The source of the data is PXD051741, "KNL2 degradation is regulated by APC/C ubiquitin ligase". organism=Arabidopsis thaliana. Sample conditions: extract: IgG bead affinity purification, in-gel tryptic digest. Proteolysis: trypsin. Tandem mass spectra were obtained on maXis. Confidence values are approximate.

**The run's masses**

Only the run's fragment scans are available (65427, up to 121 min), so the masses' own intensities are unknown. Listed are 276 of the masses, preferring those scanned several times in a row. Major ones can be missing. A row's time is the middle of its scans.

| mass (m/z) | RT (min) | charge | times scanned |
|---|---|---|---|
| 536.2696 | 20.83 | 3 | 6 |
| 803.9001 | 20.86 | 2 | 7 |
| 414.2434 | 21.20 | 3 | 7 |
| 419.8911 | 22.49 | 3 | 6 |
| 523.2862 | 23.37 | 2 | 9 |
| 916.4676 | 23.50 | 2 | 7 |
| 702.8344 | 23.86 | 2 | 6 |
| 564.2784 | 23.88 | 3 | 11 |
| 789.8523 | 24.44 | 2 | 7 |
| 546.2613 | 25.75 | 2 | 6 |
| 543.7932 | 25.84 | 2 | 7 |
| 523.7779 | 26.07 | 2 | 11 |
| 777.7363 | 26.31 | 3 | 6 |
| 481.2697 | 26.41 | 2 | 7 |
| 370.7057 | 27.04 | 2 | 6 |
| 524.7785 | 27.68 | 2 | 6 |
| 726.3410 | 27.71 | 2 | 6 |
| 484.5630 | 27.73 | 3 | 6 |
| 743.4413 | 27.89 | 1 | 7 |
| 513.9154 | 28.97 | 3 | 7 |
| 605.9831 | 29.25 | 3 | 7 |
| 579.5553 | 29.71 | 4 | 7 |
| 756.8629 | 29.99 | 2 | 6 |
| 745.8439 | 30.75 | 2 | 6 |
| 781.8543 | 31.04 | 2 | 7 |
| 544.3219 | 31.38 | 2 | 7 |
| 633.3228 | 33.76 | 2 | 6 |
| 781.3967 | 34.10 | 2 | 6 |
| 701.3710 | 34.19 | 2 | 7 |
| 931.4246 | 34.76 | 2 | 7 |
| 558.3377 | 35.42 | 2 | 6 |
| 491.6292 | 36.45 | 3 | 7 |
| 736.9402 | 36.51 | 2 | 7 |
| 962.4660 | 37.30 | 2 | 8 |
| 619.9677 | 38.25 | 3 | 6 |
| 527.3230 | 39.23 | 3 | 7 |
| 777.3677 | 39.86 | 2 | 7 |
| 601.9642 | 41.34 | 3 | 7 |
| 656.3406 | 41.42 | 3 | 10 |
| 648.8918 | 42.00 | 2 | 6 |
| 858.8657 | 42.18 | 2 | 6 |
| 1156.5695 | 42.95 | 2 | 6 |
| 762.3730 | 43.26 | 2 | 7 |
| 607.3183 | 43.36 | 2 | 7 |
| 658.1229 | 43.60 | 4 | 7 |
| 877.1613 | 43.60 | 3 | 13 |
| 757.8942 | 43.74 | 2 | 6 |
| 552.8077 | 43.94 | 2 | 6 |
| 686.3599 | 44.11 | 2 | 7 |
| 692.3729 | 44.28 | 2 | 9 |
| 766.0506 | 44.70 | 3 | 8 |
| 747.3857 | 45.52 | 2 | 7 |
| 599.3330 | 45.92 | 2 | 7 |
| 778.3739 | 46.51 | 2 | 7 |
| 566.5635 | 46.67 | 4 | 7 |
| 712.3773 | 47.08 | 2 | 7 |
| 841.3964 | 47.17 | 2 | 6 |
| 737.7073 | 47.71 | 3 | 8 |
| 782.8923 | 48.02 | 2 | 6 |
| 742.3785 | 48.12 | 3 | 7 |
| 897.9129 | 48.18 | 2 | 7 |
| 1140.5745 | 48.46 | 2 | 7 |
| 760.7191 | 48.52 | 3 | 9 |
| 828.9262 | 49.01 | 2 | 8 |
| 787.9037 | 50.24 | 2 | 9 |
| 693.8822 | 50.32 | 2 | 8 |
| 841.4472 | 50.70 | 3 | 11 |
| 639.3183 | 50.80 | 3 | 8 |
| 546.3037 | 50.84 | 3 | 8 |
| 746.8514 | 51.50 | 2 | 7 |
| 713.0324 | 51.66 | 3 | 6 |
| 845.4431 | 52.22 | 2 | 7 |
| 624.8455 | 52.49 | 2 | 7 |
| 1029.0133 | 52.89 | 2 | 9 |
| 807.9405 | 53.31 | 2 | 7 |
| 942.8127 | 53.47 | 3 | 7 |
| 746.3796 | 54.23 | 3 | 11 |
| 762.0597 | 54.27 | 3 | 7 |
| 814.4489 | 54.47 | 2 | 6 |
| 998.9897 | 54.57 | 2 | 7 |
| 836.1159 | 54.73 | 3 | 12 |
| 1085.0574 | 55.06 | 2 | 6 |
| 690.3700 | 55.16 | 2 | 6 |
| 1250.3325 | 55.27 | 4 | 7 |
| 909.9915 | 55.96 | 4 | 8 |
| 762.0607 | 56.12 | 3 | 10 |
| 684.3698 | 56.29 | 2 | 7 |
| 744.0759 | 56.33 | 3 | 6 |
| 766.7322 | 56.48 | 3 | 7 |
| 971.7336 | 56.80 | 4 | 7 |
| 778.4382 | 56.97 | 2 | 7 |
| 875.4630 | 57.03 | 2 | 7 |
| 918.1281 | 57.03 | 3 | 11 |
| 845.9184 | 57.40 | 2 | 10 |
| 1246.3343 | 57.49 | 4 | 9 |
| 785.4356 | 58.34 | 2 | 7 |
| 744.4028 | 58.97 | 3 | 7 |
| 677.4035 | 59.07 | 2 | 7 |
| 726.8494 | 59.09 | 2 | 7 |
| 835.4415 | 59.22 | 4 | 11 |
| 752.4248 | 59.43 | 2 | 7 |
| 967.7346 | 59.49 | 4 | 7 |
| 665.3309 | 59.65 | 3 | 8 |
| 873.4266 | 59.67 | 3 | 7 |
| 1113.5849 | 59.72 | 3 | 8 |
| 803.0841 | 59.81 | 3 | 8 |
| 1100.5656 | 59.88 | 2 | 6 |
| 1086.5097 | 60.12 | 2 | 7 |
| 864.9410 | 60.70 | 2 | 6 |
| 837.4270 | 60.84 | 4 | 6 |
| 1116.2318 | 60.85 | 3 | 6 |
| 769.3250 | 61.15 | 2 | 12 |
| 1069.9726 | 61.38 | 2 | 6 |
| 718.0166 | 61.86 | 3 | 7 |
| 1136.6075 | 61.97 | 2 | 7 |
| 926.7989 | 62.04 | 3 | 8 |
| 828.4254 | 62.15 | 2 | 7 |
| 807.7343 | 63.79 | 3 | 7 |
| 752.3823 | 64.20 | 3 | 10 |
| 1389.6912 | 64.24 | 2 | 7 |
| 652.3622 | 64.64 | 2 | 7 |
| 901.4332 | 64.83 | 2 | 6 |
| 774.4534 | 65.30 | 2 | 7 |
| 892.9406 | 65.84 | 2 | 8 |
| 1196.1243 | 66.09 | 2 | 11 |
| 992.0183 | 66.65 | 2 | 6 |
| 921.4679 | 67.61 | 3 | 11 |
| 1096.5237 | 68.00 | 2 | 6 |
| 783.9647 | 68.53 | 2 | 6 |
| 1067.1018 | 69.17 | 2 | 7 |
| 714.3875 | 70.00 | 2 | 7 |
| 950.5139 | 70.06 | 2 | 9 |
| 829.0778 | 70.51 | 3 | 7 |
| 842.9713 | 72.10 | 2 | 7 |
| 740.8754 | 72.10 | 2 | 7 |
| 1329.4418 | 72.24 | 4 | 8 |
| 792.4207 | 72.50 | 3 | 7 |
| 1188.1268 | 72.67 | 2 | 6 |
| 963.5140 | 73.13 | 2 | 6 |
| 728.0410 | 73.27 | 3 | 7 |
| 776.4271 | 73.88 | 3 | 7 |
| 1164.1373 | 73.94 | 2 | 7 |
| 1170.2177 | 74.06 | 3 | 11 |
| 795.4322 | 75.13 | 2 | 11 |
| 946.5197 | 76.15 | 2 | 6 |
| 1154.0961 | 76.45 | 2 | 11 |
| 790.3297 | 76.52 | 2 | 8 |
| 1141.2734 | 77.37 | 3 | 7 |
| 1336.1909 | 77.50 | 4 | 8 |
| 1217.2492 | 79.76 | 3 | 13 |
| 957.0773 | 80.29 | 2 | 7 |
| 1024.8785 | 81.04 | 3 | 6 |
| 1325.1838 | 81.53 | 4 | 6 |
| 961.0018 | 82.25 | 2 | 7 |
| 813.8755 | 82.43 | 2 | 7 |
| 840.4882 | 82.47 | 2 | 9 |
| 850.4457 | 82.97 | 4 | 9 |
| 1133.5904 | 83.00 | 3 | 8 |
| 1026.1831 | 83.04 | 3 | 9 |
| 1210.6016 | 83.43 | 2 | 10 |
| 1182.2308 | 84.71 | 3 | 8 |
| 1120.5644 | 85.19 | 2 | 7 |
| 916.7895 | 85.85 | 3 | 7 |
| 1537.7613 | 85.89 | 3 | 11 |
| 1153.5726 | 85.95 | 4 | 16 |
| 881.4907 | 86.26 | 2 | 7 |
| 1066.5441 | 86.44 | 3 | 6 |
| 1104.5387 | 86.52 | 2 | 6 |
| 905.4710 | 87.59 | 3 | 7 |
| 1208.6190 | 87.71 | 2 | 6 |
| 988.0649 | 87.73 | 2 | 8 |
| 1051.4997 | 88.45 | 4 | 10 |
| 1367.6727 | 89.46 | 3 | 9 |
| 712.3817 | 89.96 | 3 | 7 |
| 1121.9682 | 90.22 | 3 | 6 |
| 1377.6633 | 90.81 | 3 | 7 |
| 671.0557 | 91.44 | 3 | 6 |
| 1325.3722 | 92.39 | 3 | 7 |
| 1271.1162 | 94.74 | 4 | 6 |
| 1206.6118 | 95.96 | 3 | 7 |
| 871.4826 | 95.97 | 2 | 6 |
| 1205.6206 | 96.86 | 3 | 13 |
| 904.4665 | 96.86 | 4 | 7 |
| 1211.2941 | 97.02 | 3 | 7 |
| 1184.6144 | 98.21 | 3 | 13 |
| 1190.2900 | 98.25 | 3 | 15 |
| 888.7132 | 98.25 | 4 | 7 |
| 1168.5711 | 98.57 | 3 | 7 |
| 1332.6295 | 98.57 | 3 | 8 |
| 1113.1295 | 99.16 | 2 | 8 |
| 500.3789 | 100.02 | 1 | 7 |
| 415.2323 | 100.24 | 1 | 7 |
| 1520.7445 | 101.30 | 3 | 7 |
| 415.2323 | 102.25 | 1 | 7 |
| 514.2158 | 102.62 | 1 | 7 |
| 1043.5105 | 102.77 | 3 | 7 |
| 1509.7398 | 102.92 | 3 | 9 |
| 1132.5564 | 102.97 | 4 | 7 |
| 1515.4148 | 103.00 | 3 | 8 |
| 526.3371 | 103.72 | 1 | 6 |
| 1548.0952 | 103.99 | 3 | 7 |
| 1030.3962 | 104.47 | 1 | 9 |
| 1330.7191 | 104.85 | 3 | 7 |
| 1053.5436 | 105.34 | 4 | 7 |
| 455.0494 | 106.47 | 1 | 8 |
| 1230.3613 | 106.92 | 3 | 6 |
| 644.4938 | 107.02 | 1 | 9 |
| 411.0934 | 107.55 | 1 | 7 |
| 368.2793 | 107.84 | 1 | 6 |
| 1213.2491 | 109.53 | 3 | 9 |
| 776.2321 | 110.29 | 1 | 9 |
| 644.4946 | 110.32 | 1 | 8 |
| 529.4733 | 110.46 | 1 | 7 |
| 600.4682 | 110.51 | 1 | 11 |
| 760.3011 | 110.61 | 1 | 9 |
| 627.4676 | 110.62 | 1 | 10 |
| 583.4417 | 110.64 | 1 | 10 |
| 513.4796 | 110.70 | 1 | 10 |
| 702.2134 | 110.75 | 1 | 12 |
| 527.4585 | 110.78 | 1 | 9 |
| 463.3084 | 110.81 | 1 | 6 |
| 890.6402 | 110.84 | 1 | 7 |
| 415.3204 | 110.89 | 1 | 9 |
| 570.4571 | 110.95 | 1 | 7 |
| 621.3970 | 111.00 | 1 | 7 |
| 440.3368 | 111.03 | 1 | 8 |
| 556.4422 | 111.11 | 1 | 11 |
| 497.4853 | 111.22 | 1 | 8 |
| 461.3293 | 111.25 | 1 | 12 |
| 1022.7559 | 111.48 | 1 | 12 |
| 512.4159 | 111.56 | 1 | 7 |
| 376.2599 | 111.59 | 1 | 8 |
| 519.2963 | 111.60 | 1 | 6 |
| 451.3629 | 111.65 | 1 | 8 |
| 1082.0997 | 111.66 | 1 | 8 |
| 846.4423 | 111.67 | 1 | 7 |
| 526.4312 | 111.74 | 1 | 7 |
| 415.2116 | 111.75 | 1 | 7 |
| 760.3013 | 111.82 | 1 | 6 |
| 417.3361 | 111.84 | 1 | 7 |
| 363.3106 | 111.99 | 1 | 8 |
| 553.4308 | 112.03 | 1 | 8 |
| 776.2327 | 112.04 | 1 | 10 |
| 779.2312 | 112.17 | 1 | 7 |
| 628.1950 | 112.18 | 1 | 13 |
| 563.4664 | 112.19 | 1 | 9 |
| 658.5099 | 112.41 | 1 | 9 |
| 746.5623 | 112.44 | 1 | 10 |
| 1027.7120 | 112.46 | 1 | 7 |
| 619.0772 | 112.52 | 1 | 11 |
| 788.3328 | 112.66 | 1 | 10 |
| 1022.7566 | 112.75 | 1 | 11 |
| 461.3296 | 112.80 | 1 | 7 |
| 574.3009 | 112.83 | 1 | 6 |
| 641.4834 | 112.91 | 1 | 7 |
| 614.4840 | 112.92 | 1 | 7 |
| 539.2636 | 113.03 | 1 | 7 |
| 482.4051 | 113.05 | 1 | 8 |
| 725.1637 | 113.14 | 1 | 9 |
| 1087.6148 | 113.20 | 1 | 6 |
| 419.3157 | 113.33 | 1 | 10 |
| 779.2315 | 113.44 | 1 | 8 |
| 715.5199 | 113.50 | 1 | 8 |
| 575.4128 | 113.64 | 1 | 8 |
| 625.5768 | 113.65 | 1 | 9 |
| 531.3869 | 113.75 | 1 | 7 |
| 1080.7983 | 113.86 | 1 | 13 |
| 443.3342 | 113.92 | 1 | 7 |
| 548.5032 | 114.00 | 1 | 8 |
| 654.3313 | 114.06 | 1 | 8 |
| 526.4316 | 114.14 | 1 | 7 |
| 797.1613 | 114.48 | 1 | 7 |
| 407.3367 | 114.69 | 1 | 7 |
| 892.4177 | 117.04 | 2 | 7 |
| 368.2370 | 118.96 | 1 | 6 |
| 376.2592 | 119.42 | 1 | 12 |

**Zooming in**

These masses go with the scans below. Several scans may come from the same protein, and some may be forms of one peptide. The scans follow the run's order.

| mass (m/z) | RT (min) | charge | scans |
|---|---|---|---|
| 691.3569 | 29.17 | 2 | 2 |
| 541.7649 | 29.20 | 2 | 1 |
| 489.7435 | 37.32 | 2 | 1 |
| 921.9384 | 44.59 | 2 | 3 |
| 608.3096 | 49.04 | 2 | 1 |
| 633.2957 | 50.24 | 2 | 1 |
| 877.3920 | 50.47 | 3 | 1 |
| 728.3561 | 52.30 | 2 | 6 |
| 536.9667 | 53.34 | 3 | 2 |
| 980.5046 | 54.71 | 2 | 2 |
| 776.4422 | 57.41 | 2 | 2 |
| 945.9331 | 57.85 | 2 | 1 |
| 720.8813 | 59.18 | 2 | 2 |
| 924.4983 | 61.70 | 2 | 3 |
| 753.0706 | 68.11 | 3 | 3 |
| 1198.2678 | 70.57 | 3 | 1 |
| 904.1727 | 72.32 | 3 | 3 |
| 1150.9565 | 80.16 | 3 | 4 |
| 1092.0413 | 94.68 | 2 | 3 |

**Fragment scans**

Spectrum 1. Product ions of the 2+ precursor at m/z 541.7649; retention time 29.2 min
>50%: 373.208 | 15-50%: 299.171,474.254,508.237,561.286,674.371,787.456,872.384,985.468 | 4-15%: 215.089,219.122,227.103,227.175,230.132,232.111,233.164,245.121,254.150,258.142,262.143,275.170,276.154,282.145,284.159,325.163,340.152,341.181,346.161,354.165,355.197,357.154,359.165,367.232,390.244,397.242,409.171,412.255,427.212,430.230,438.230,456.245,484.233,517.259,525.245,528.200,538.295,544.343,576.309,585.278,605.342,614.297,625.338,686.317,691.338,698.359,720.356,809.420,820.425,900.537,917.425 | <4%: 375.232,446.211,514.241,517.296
Proposed peptide: PLGETASHDR
Certainty: 0.90
Source protein: Midasin (MDN1, A0A1P8AUY4)
Labelled peaks:
y3 +HDR: 427.21
y4 +S: 514.24
y5 +A: 585.28
y6 +T: 686.32
y8 +GE: 872.38
y9 +L: 985.47
y9-H2O++: 484.23

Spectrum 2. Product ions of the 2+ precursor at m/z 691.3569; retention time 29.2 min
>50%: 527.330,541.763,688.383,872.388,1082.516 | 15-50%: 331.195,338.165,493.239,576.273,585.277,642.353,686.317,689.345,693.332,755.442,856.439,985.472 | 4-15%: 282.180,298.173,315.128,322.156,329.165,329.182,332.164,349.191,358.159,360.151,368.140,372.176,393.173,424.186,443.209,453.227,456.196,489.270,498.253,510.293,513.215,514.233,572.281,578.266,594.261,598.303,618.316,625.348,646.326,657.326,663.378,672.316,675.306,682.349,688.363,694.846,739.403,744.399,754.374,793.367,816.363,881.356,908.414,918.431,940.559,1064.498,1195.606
Compared with scan 1, the neutral mass is about 299.18 Da heavier. The peaks in common include that scan's y4, y5, y6, y8 and y9.
Proposed peptide: VSLPLGETASHDR
Certainty: 0.99
Source protein: Midasin (MDN1, A0A1P8AUY4)
Labelled peaks:
y4: 514.23
y5 +A: 585.28
y6 +T: 686.32
y8 +GE: 872.39
y9 +L: 985.47
y9++: 493.24
y10 +P: 1082.52
y10++: 541.76
y11 +L: 1195.61
y11++: 598.30
y10-H2O: 1064.50
b3-H2O: 282.18
precursor-H2O++: 682.35
int(SLP): 298.17
int(PLGET): 498.25

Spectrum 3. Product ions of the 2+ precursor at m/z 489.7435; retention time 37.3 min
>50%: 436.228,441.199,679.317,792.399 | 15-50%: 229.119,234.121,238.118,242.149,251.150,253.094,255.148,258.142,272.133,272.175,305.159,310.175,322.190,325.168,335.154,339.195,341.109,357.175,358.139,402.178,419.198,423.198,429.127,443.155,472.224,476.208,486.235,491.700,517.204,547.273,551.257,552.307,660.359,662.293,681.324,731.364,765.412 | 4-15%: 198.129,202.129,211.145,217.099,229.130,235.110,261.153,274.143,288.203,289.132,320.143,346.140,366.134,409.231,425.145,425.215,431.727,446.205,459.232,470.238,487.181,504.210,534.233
Proposed peptide: WLQDNFR
Certainty: 0.90
Source protein: Midasin (MDN1, A0A1P8AUY4)
Labelled peaks:
y2 +FR: 322.19
y3 +N: 436.23
y4 +D: 551.26
y5 +Q: 679.32
y6 +L: 792.40
y2-NH3: 305.16
y4-NH3: 534.23
y5-NH3: 662.29
a2: 272.18
int(LQD): 357.18
int(QDN): 358.14

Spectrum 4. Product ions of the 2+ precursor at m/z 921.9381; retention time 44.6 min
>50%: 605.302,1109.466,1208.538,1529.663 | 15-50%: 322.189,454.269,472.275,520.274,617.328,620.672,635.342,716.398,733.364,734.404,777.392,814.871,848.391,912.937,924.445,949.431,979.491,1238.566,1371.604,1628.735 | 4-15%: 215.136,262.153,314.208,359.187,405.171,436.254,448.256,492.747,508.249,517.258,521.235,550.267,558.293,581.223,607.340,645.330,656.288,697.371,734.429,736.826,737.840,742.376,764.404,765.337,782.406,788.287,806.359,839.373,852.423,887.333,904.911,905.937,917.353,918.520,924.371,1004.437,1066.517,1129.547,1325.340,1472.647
Proposed peptide: TLVGTYVC(cam)TDQPGEFR
Certainty: 0.99
Source protein: Midasin (MDN1, A0A1P8AUY4)
Labelled peaks:
y2 +FR: 322.19
y4 +GE: 508.25
y5 +P: 605.30
y6 +Q: 733.36
y7 +D: 848.39
y8 +T: 949.43
y9 +C(cam): 1109.47
y10 +V: 1208.54
y11 +Y: 1371.60
y12 +T: 1472.65
y12++: 736.83
y13 +G: 1529.66
y13++: 765.34
y14 +V: 1628.74
y14++: 814.87
b2 +TL: 215.14
b3 +V: 314.21
b5 +GT: 472.28
b6 +Y: 635.34
b7 +V: 734.40
b11: 1238.57
y14-NH3++: 806.36
b5-H2O: 454.27
b6-H2O: 617.33
b7-H2O: 716.40
a6: 607.34
precursor-H2O++: 912.94

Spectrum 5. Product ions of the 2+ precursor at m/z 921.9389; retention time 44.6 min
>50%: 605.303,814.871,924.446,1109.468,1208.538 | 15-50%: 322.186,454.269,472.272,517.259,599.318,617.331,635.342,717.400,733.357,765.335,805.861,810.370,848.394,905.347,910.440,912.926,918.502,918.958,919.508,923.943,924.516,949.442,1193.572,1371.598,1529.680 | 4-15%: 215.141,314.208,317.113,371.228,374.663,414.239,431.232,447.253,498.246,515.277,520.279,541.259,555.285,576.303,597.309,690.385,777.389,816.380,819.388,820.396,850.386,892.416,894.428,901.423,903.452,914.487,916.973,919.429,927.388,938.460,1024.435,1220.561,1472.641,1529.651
Same precursor as scan 4 and at about the same time. The peaks in common include that scan's y8, y9, y10, y11, y12, y13, y13++ and y14++.
Proposed peptide: TLVGTYVC(cam)TDQPGEFR
Certainty: 0.99
Source protein: Midasin (MDN1, A0A1P8AUY4)
Labelled peaks:
y2 +FR: 322.19
y5 +PGE: 605.30
y6 +Q: 733.36
y7 +D: 848.39
y8 +T: 949.44
y9 +C(cam): 1109.47
y10 +V: 1208.54
y11 +Y: 1371.60
y12 +T: 1472.64
y13 +G: 1529.68
y13++: 765.34
y14++ +V: 814.87
b2 +TL: 215.14
b3 +V: 314.21
b4 +G: 371.23
b5 +T: 472.27
b6 +Y: 635.34
b8 +VC(cam): 894.43
y14-H2O++: 805.86
b5-H2O: 454.27
b6-H2O: 617.33
b11-H2O: 1220.56
precursor-H2O++: 912.93

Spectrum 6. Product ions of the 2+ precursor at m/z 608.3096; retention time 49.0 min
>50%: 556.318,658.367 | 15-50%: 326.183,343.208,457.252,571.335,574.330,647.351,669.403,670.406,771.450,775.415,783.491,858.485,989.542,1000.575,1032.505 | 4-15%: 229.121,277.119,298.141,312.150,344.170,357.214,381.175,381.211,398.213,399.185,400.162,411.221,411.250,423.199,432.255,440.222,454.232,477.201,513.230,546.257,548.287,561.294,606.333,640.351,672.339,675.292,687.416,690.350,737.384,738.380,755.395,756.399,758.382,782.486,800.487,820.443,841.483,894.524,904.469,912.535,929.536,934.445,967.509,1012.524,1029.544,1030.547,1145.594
Proposed peptide: DAGNSLSPLWR
Certainty: 0.99
Source protein: Midasin (MDN1, A0A1P8AUY4)
Labelled peaks:
y4: 571.34
y5 +S: 658.37
y6 +L: 771.45
y7 +S: 858.49
y9 +GN: 1029.54
y2-NH3: 344.17
y3-NH3: 457.25
y5-H2O: 640.35
y9-NH3: 1012.52
y9 isotope: 1030.55

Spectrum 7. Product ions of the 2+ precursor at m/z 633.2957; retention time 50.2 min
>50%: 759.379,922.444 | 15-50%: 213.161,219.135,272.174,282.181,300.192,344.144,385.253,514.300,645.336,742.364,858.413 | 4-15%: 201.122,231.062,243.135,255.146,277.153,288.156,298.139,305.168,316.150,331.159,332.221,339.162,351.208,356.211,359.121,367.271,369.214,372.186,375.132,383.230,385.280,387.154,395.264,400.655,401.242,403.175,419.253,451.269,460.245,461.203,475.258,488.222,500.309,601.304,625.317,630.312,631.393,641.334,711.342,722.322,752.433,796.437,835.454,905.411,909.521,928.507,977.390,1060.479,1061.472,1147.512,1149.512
Proposed peptide: DDLYNMELPR
Certainty: 0.99
Source protein: Midasin (MDN1, A0A1P8AUY4)
Labelled peaks:
y2 +PR: 272.17
y3 +L: 385.25
y4 +E: 514.30
y5 +M: 645.34
y6 +N: 759.38
y7 +Y: 922.44
b2 +DD: 231.06
b3 +L: 344.14
y2-NH3: 255.15
y6-NH3: 742.36
y7-NH3: 905.41
b8-NH3: 977.39
a3: 316.15
int(EL): 243.14
int(LY): 277.15
int(NME): 375.13

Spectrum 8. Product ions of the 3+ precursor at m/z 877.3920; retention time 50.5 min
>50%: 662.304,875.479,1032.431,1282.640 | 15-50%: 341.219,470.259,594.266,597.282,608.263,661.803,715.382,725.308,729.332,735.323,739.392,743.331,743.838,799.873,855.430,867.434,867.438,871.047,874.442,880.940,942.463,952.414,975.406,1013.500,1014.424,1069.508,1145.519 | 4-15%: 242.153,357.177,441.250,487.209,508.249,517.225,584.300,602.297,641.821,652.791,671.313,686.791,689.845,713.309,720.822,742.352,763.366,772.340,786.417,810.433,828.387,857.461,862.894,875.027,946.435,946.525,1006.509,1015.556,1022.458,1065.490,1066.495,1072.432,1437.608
Proposed peptide: INNHEQTDIQEYLGSYMTDSSGK
Certainty: 0.90
Source protein: Midasin (MDN1, A0A1P8AUY4)
Labelled peaks:
y6: 594.27
y7 +M: 725.31
y9 +SY: 975.41
y10 +G: 1032.43
y11 +L: 1145.52
y13 +EY: 1437.61
b8: 952.41
b9 +I: 1065.49
b10++ +Q: 597.28
b11++ +E: 661.80
b12++ +Y: 743.33
b13++ +L: 799.87
b14++ +G: 828.39
y10-H2O: 1014.42
b11-H2O++: 652.79
b15-H2O++: 862.89
int(DIQ): 357.18
Further peaks fit a co-eluting peptide: IINEPTAASLAYGFER [z=2] - b3 341.22, b4 470.26, y4 508.25, y5 671.31, b7 739.39, y6 742.35, b8 810.43, y7 855.43, y8 942.46, y9 1013.50, y12 1282.64

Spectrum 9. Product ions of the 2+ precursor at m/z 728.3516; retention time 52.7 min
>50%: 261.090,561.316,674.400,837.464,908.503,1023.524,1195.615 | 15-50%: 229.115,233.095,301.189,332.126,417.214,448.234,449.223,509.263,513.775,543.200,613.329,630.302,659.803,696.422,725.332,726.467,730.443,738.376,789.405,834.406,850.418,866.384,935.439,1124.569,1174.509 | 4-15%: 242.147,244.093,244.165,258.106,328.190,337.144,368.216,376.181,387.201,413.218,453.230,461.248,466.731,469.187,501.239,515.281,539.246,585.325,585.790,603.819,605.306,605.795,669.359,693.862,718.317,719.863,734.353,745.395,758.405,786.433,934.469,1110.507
Proposed peptide: MEATDAYLLC(cam)LR
Certainty: 0.99
Source protein: Midasin (MDN1, A0A1P8AUY4)
Labelled peaks:
y3 +C(cam)LR: 448.23
y4 +L: 561.32
y5 +L: 674.40
y6 +Y: 837.46
y7 +A: 908.50
y8 +D: 1023.52
y9 +T: 1124.57
y10 +A: 1195.62
b2 +ME: 261.09
b3 +A: 332.13
a2: 233.10

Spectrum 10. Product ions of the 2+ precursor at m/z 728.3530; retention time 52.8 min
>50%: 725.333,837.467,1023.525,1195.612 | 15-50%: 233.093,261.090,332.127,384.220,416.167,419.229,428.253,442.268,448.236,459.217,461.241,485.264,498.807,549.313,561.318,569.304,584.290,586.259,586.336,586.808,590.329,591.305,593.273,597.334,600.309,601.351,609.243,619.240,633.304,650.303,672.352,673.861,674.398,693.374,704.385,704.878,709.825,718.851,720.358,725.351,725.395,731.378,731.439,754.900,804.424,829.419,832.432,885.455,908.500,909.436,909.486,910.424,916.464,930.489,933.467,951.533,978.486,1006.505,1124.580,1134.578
Same precursor as scan 9 and at about the same time. Recurring here: scan 9's y3, y4, y5, y6, y7, y8, y9 and y10.
Proposed peptide: MEATDAYLLC(cam)LR
Certainty: 0.99
Source protein: Midasin (MDN1, A0A1P8AUY4)
Labelled peaks:
y3 +C(cam)LR: 448.24
y4 +L: 561.32
y5 +L: 674.40
y6 +Y: 837.47
y6++: 419.23
y7 +A: 908.50
y8 +D: 1023.53
y9 +T: 1124.58
y10 +A: 1195.61
b2 +ME: 261.09
b3 +A: 332.13
b6 +TDA: 619.24
y8-NH3: 1006.51
a2: 233.09

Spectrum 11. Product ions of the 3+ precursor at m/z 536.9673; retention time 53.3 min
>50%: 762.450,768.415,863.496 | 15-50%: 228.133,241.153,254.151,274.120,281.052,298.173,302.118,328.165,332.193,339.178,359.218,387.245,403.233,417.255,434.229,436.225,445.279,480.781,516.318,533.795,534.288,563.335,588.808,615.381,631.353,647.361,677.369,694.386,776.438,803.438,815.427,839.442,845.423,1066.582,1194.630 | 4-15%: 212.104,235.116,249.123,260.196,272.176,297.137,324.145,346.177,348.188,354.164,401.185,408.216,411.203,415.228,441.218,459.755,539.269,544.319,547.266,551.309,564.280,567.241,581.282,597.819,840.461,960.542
Proposed peptide: TTLVQNLAHWIGQK
Certainty: 0.99
Source protein: Midasin (MDN1, A0A1P8AUY4)
Labelled peaks:
y3 +GQK: 332.19
y4 +I: 445.28
y5 +W: 631.35
y6 +H: 768.42
y7 +A: 839.44
y9 +NL: 1066.58
y9++: 533.80
y10 +Q: 1194.63
y10++: 597.82
y11++ +V: 647.36
b3-H2O: 298.17
b9-H2O: 960.54

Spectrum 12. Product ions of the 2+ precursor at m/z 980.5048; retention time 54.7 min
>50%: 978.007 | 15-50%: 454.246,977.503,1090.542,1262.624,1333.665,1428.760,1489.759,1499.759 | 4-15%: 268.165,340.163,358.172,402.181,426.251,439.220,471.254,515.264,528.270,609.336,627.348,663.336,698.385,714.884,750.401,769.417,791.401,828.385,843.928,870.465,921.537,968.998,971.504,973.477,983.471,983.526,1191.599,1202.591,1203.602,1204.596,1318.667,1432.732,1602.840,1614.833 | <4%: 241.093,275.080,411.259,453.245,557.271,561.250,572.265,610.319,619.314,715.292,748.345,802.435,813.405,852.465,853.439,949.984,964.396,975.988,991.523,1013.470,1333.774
Proposed peptide: NGSVIGVAATPQDVDFLEK
Certainty: 0.90
Source protein: Midasin (MDN1, A0A1P8AUY4)
Labelled peaks:
y6: 750.40
y9 +PQD: 1090.54
y10 +T: 1191.60
y11 +A: 1262.62
y12 +A: 1333.67
y13 +V: 1432.73
y14 +G: 1489.76
y15 +I: 1602.84
b4: 358.17
b5 +I: 471.25
b6 +G: 528.27
b7 +V: 627.35
b8 +A: 698.39
b9 +A: 769.42
b10 +T: 870.47
b3-H2O: 241.09
b4-H2O: 340.16
b5-H2O: 453.25
b7-H2O: 609.34
b7-NH3: 610.32
b10-H2O: 852.47
b10-NH3: 853.44
precursor-H2O++: 971.50

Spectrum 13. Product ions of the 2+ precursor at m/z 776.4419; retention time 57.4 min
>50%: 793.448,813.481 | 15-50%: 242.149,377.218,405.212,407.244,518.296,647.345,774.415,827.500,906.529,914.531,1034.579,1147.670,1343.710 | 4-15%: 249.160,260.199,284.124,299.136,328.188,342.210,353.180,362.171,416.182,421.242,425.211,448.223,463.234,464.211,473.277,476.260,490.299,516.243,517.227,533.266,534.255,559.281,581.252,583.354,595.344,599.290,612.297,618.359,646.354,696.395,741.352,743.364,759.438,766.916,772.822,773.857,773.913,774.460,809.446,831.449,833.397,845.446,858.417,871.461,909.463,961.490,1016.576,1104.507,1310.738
Proposed peptide: AGLYIQLPTYTALK
Certainty: 0.99
Source protein: Midasin (MDN1, A0A1P8AUY4)
Labelled peaks:
y2 +LK: 260.20
y5 +YTA: 595.34
y6 +T: 696.40
y7 +P: 793.45
y8 +L: 906.53
y9 +Q: 1034.58
y10 +I: 1147.67
y11 +Y: 1310.74
b3 +AGL: 242.15
b4 +Y: 405.21
b5 +I: 518.30
b6 +Q: 646.35
b7 +L: 759.44
y9-H2O: 1016.58
a4: 377.22
a5: 490.30
a6: 618.36
int(PTY): 362.17
int(PTYTA): 534.26

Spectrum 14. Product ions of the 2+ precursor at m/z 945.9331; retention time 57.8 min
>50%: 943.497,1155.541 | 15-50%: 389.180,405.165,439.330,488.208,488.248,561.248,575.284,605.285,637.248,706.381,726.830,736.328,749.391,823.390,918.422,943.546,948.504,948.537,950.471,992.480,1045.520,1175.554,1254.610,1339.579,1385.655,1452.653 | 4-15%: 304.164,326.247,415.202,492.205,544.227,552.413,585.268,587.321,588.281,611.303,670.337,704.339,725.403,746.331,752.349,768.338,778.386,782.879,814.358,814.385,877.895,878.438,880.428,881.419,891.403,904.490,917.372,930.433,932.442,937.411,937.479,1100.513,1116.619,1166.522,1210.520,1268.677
Proposed peptide: LMC(cam)TMVYNEFNELAR
Certainty: 0.99
Source protein: Midasin (MDN1, A0A1P8AUY4)
Labelled peaks:
y6: 749.39
y7 +E: 878.44
y8 +N: 992.48
y9 +Y: 1155.54
y10 +V: 1254.61
y11 +M: 1385.66
b3 +LMC(cam): 405.17
b5 +TM: 637.25
b6 +V: 736.33
precursor-NH3++: 937.41

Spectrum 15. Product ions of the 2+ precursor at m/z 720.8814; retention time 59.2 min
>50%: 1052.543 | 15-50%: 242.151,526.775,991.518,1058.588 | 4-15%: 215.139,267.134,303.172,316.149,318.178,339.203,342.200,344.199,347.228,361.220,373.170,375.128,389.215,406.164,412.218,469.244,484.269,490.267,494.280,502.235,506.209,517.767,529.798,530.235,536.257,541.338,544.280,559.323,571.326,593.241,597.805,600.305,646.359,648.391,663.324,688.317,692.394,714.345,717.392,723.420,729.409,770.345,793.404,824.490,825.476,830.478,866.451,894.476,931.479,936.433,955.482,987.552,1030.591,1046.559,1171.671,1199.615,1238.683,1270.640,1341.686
Proposed peptide: VAAFPC(cam)FTSILSK
Certainty: 0.99
Source protein: Midasin (MDN1, A0A1P8AUY4)
Labelled peaks:
y3 +LSK: 347.23
y6 +TSI: 648.39
y8 +C(cam)F: 955.48
y9 +P: 1052.54
y9++: 526.78
y10 +F: 1199.62
y10++: 600.31
y11 +A: 1270.64
y12 +A: 1341.69
b3 +VAA: 242.15
b4 +F: 389.22
y8-H2O++: 469.24
y9-H2O++: 517.77
a4: 361.22
int(PC(cam)FT): 506.21
int(PC(cam)FTS): 593.24

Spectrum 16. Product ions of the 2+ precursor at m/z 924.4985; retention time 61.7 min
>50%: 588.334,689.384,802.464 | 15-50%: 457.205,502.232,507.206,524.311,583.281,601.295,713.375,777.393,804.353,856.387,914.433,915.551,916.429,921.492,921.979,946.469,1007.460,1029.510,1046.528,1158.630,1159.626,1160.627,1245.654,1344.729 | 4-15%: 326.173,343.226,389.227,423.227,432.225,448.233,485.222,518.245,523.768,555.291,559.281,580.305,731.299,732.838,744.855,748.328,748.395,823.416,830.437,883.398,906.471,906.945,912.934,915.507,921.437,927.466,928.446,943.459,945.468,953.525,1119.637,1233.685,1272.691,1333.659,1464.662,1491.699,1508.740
Proposed peptide: LLLDC(cam)NGFIITPSSGLK
Certainty: 0.90
Source protein: a variant or close relative of Midasin (MDN1, A0A1P8AUY4)
Labelled peaks:
y6: 588.33
y7 +T: 689.38
y8 +I: 802.46
y9 +I: 915.55
y11 +GF: 1119.64
y12 +N: 1233.69
y14 +DC(cam): 1508.74
b9: 1046.53
b10 +I: 1159.63
y14-NH3: 1491.70
b8-NH3: 916.43
b9-NH3: 1029.51
int(NGFI): 432.23
int(LLDC(cam)): 502.23

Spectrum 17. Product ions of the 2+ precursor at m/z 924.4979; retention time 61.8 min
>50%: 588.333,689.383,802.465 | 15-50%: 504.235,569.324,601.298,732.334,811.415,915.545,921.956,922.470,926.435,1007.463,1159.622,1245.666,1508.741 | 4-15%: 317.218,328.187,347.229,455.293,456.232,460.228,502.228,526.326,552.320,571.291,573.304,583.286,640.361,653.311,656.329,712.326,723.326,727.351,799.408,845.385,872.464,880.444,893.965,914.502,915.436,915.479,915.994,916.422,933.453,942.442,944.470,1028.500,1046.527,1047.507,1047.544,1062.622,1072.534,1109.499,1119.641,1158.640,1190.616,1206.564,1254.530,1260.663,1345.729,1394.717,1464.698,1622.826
Same precursor as scan 16 and at about the same time. Recurring here: scan 16's b9, b10, y6, y7, y8, y9, y11 and y14.
Proposed peptide: LLLDC(cam)NGFIITPSSGLK
Certainty: 0.99
Source protein: a variant or close relative of Midasin (MDN1, A0A1P8AUY4)
Labelled peaks:
y3 +GLK: 317.22
y6 +PSS: 588.33
y7 +T: 689.38
y8 +I: 802.47
y9 +I: 915.55
y10 +F: 1062.62
y11 +G: 1119.64
y14 +DC(cam)N: 1508.74
y15++ +L: 811.42
b4: 455.29
b8: 933.45
b9 +I: 1046.53
b10 +I: 1159.62
b11 +T: 1260.66
b6-NH3: 712.33
b8-H2O: 915.44
b8-NH3: 916.42
precursor-NH3++: 915.99

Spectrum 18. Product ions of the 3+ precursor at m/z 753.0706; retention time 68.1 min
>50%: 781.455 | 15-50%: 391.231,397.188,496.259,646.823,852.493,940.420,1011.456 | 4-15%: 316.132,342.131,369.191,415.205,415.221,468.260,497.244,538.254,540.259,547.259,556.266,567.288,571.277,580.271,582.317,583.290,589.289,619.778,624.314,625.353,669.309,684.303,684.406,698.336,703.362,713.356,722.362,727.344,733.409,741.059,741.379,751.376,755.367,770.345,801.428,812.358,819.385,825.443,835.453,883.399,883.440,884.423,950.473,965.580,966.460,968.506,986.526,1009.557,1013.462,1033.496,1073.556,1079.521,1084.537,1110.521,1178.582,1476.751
Proposed peptide: EGHWVLLDEVNLAPPEILGR
Certainty: 0.90
Source protein: Midasin (MDN1, A0A1P8AUY4)
Labelled peaks:
y6: 684.41
y7 +P: 781.46
y7++: 391.23
y8 +A: 852.49
y9 +L: 965.58
b6: 722.36
b7 +L: 835.45
b8 +D: 950.47
b9 +E: 1079.52
b9++: 540.26
b10 +V: 1178.58
b11++ +N: 646.82
b12++ +L: 703.36
b13 +A: 1476.75

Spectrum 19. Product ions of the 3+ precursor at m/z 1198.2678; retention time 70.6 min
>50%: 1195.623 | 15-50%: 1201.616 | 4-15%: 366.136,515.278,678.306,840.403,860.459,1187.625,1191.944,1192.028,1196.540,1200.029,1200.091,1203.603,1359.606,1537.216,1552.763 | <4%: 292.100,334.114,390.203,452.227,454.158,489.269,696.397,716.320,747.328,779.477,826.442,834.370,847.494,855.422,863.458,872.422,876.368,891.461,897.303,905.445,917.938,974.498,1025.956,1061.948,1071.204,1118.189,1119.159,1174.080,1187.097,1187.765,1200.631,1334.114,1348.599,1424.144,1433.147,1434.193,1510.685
Proposed peptide: ELFVPELSETISAHPNFM(ox)LFATQNPPTLYGGR
Certainty: 0.60
Alternative assignments: other (confidence 0.40)
Source protein: Midasin (MDN1, A0A1P8AUY4), if the peptide is right
Labelled peaks:
y4: 452.23
y8: 860.46
y9 +N: 974.50
y11 +TQ: 1203.60
y28++: 1552.76
b3 +ELF: 390.20
b4 +V: 489.27
b21-NH3++: 1187.10

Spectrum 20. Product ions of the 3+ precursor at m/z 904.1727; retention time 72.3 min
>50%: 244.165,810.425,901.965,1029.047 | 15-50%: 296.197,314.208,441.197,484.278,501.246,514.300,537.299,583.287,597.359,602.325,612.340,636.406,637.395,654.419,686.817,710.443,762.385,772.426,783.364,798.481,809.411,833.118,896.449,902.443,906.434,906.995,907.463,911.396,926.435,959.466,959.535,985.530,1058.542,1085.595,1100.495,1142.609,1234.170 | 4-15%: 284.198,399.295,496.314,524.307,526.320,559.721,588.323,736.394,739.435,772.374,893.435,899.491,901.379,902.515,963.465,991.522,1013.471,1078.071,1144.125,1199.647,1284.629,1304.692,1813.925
Proposed peptide: LTVLNLSQQSDIVDLLGGFKPIDPK
Certainty: 0.90
Source protein: Midasin (MDN1, A0A1P8AUY4)
Labelled peaks:
y2 +PK: 244.17
y18++: 985.53
y19++ +S: 1029.05
y20++ +L: 1085.60
y21++ +N: 1142.61
b3 +LTV: 314.21
b6 +LNL: 654.42
b23++: 1234.17
b3-H2O: 296.20
b5-NH3: 524.31
b6-H2O: 636.41
b6-NH3: 637.40
int(LLG): 284.20

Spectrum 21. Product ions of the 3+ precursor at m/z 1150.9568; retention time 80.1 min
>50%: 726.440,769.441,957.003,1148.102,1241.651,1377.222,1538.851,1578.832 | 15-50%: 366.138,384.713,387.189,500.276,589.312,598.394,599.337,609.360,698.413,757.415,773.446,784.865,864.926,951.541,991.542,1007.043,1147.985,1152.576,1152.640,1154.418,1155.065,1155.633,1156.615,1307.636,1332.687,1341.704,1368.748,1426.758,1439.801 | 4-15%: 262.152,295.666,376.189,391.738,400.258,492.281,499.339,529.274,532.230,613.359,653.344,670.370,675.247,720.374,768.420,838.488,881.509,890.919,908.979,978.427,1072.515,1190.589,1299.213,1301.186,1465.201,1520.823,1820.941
Proposed peptide: VAVSEIVASIWNVAVPESQDKPPIQEFSGILK
Certainty: 0.90
Source protein: Midasin (MDN1, A0A1P8AUY4)
Labelled peaks:
y17++: 957.00
y22++: 1241.65
y24++ +SI: 1341.70
y25++ +A: 1377.22
y26++ +V: 1426.76
b6: 599.34
b7 +V: 698.41
b8 +A: 769.44
b11 +SIW: 1155.63
b13 +NV: 1368.75
b15 +AV: 1538.85
y24-H2O++: 1332.69
b10-H2O: 951.54
int(AVSE): 387.19

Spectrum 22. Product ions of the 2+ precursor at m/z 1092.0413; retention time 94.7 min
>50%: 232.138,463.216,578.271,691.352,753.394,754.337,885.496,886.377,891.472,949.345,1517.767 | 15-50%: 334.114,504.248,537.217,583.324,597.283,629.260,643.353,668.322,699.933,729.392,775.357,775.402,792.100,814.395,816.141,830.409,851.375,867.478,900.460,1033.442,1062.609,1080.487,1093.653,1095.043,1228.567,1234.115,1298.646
Proposed peptide: ALYDGFSMFFLSLLDASSAK
Certainty: 0.90
Source protein: Midasin (MDN1, A0A1P8AUY4)
Labelled peaks:
y6: 578.27
y7 +L: 691.35
y9 +SL: 891.47
b4: 463.22
b7 +GFS: 754.34

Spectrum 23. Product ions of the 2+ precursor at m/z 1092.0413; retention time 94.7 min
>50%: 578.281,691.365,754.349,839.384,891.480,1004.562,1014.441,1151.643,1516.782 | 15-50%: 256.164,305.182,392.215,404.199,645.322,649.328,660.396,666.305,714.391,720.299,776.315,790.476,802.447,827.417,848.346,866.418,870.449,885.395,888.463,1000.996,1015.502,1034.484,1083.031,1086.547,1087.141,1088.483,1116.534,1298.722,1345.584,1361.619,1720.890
Same precursor as scan 22 and at about the same time. The peaks in common include scan 22's b7, y6, y7 and y9.
Proposed peptide: ALYDGFSMFFLSLLDASSAK
Certainty: 0.99
Source protein: Midasin (MDN1, A0A1P8AUY4)
Labelled peaks:
y3 +SAK: 305.18
y4 +S: 392.22
y6 +DA: 578.28
y7 +L: 691.37
y9 +SL: 891.48
y10 +L: 1004.56
y11 +F: 1151.64
y12 +F: 1298.72
y14 +SM: 1516.78
y16 +GF: 1720.89
b7: 754.35
b8 +M: 885.40
b9-H2O: 1014.44
b12-H2O: 1361.62
precursor-H2O++: 1083.03

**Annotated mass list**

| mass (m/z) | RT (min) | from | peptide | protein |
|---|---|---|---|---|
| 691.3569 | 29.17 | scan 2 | VSLPLGETASHDR | MDN1 |
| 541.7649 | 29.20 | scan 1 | PLGETASHDR | MDN1 |
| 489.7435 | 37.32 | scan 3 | WLQDNFR | MDN1 |
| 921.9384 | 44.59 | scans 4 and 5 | TLVGTYVC(cam)TDQPGEFR | MDN1 |
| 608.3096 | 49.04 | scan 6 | DAGNSLSPLWR | MDN1 |
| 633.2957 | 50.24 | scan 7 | DDLYNMELPR | MDN1 |
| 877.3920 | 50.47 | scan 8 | INNHEQTDIQEYLGSYMTDSSGK | MDN1 |
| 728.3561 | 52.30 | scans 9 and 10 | MEATDAYLLC(cam)LR | MDN1 |
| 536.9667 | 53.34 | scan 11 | TTLVQNLAHWIGQK | MDN1 |
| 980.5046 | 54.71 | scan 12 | NGSVIGVAATPQDVDFLEK | MDN1 |
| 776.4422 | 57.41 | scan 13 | AGLYIQLPTYTALK | MDN1 |
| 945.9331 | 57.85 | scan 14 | LMC(cam)TMVYNEFNELAR | MDN1 |
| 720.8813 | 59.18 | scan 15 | VAAFPC(cam)FTSILSK | MDN1 |
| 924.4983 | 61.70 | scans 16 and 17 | LLLDC(cam)NGFIITPSSGLK | a variant or close relative of MDN1 |
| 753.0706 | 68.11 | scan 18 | EGHWVLLDEVNLAPPEILGR | MDN1 |
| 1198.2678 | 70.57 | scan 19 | ELFVPELSETISAHPNFM(ox)LFATQNPPTLYGGR (uncertain) | MDN1, if the peptide is right |
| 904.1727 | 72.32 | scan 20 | LTVLNLSQQSDIVDLLGGFKPIDPK | MDN1 |
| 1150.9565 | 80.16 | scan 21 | VAVSEIVASIWNVAVPESQDKPPIQEFSGILK | MDN1 |
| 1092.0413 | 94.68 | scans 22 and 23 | ALYDGFSMFFLSLLDASSAK | MDN1 |

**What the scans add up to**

- Scans 1, 2, 3, 4, 5, 6, 7, 8, 9, 10, 11, 12, 13, 14, 15, 16, 17, 18, 20, 21, 22 and 23: 18 peptides of Midasin (MDN1, A0A1P8AUY4) or of its close relatives. Scan 19 may belong here too.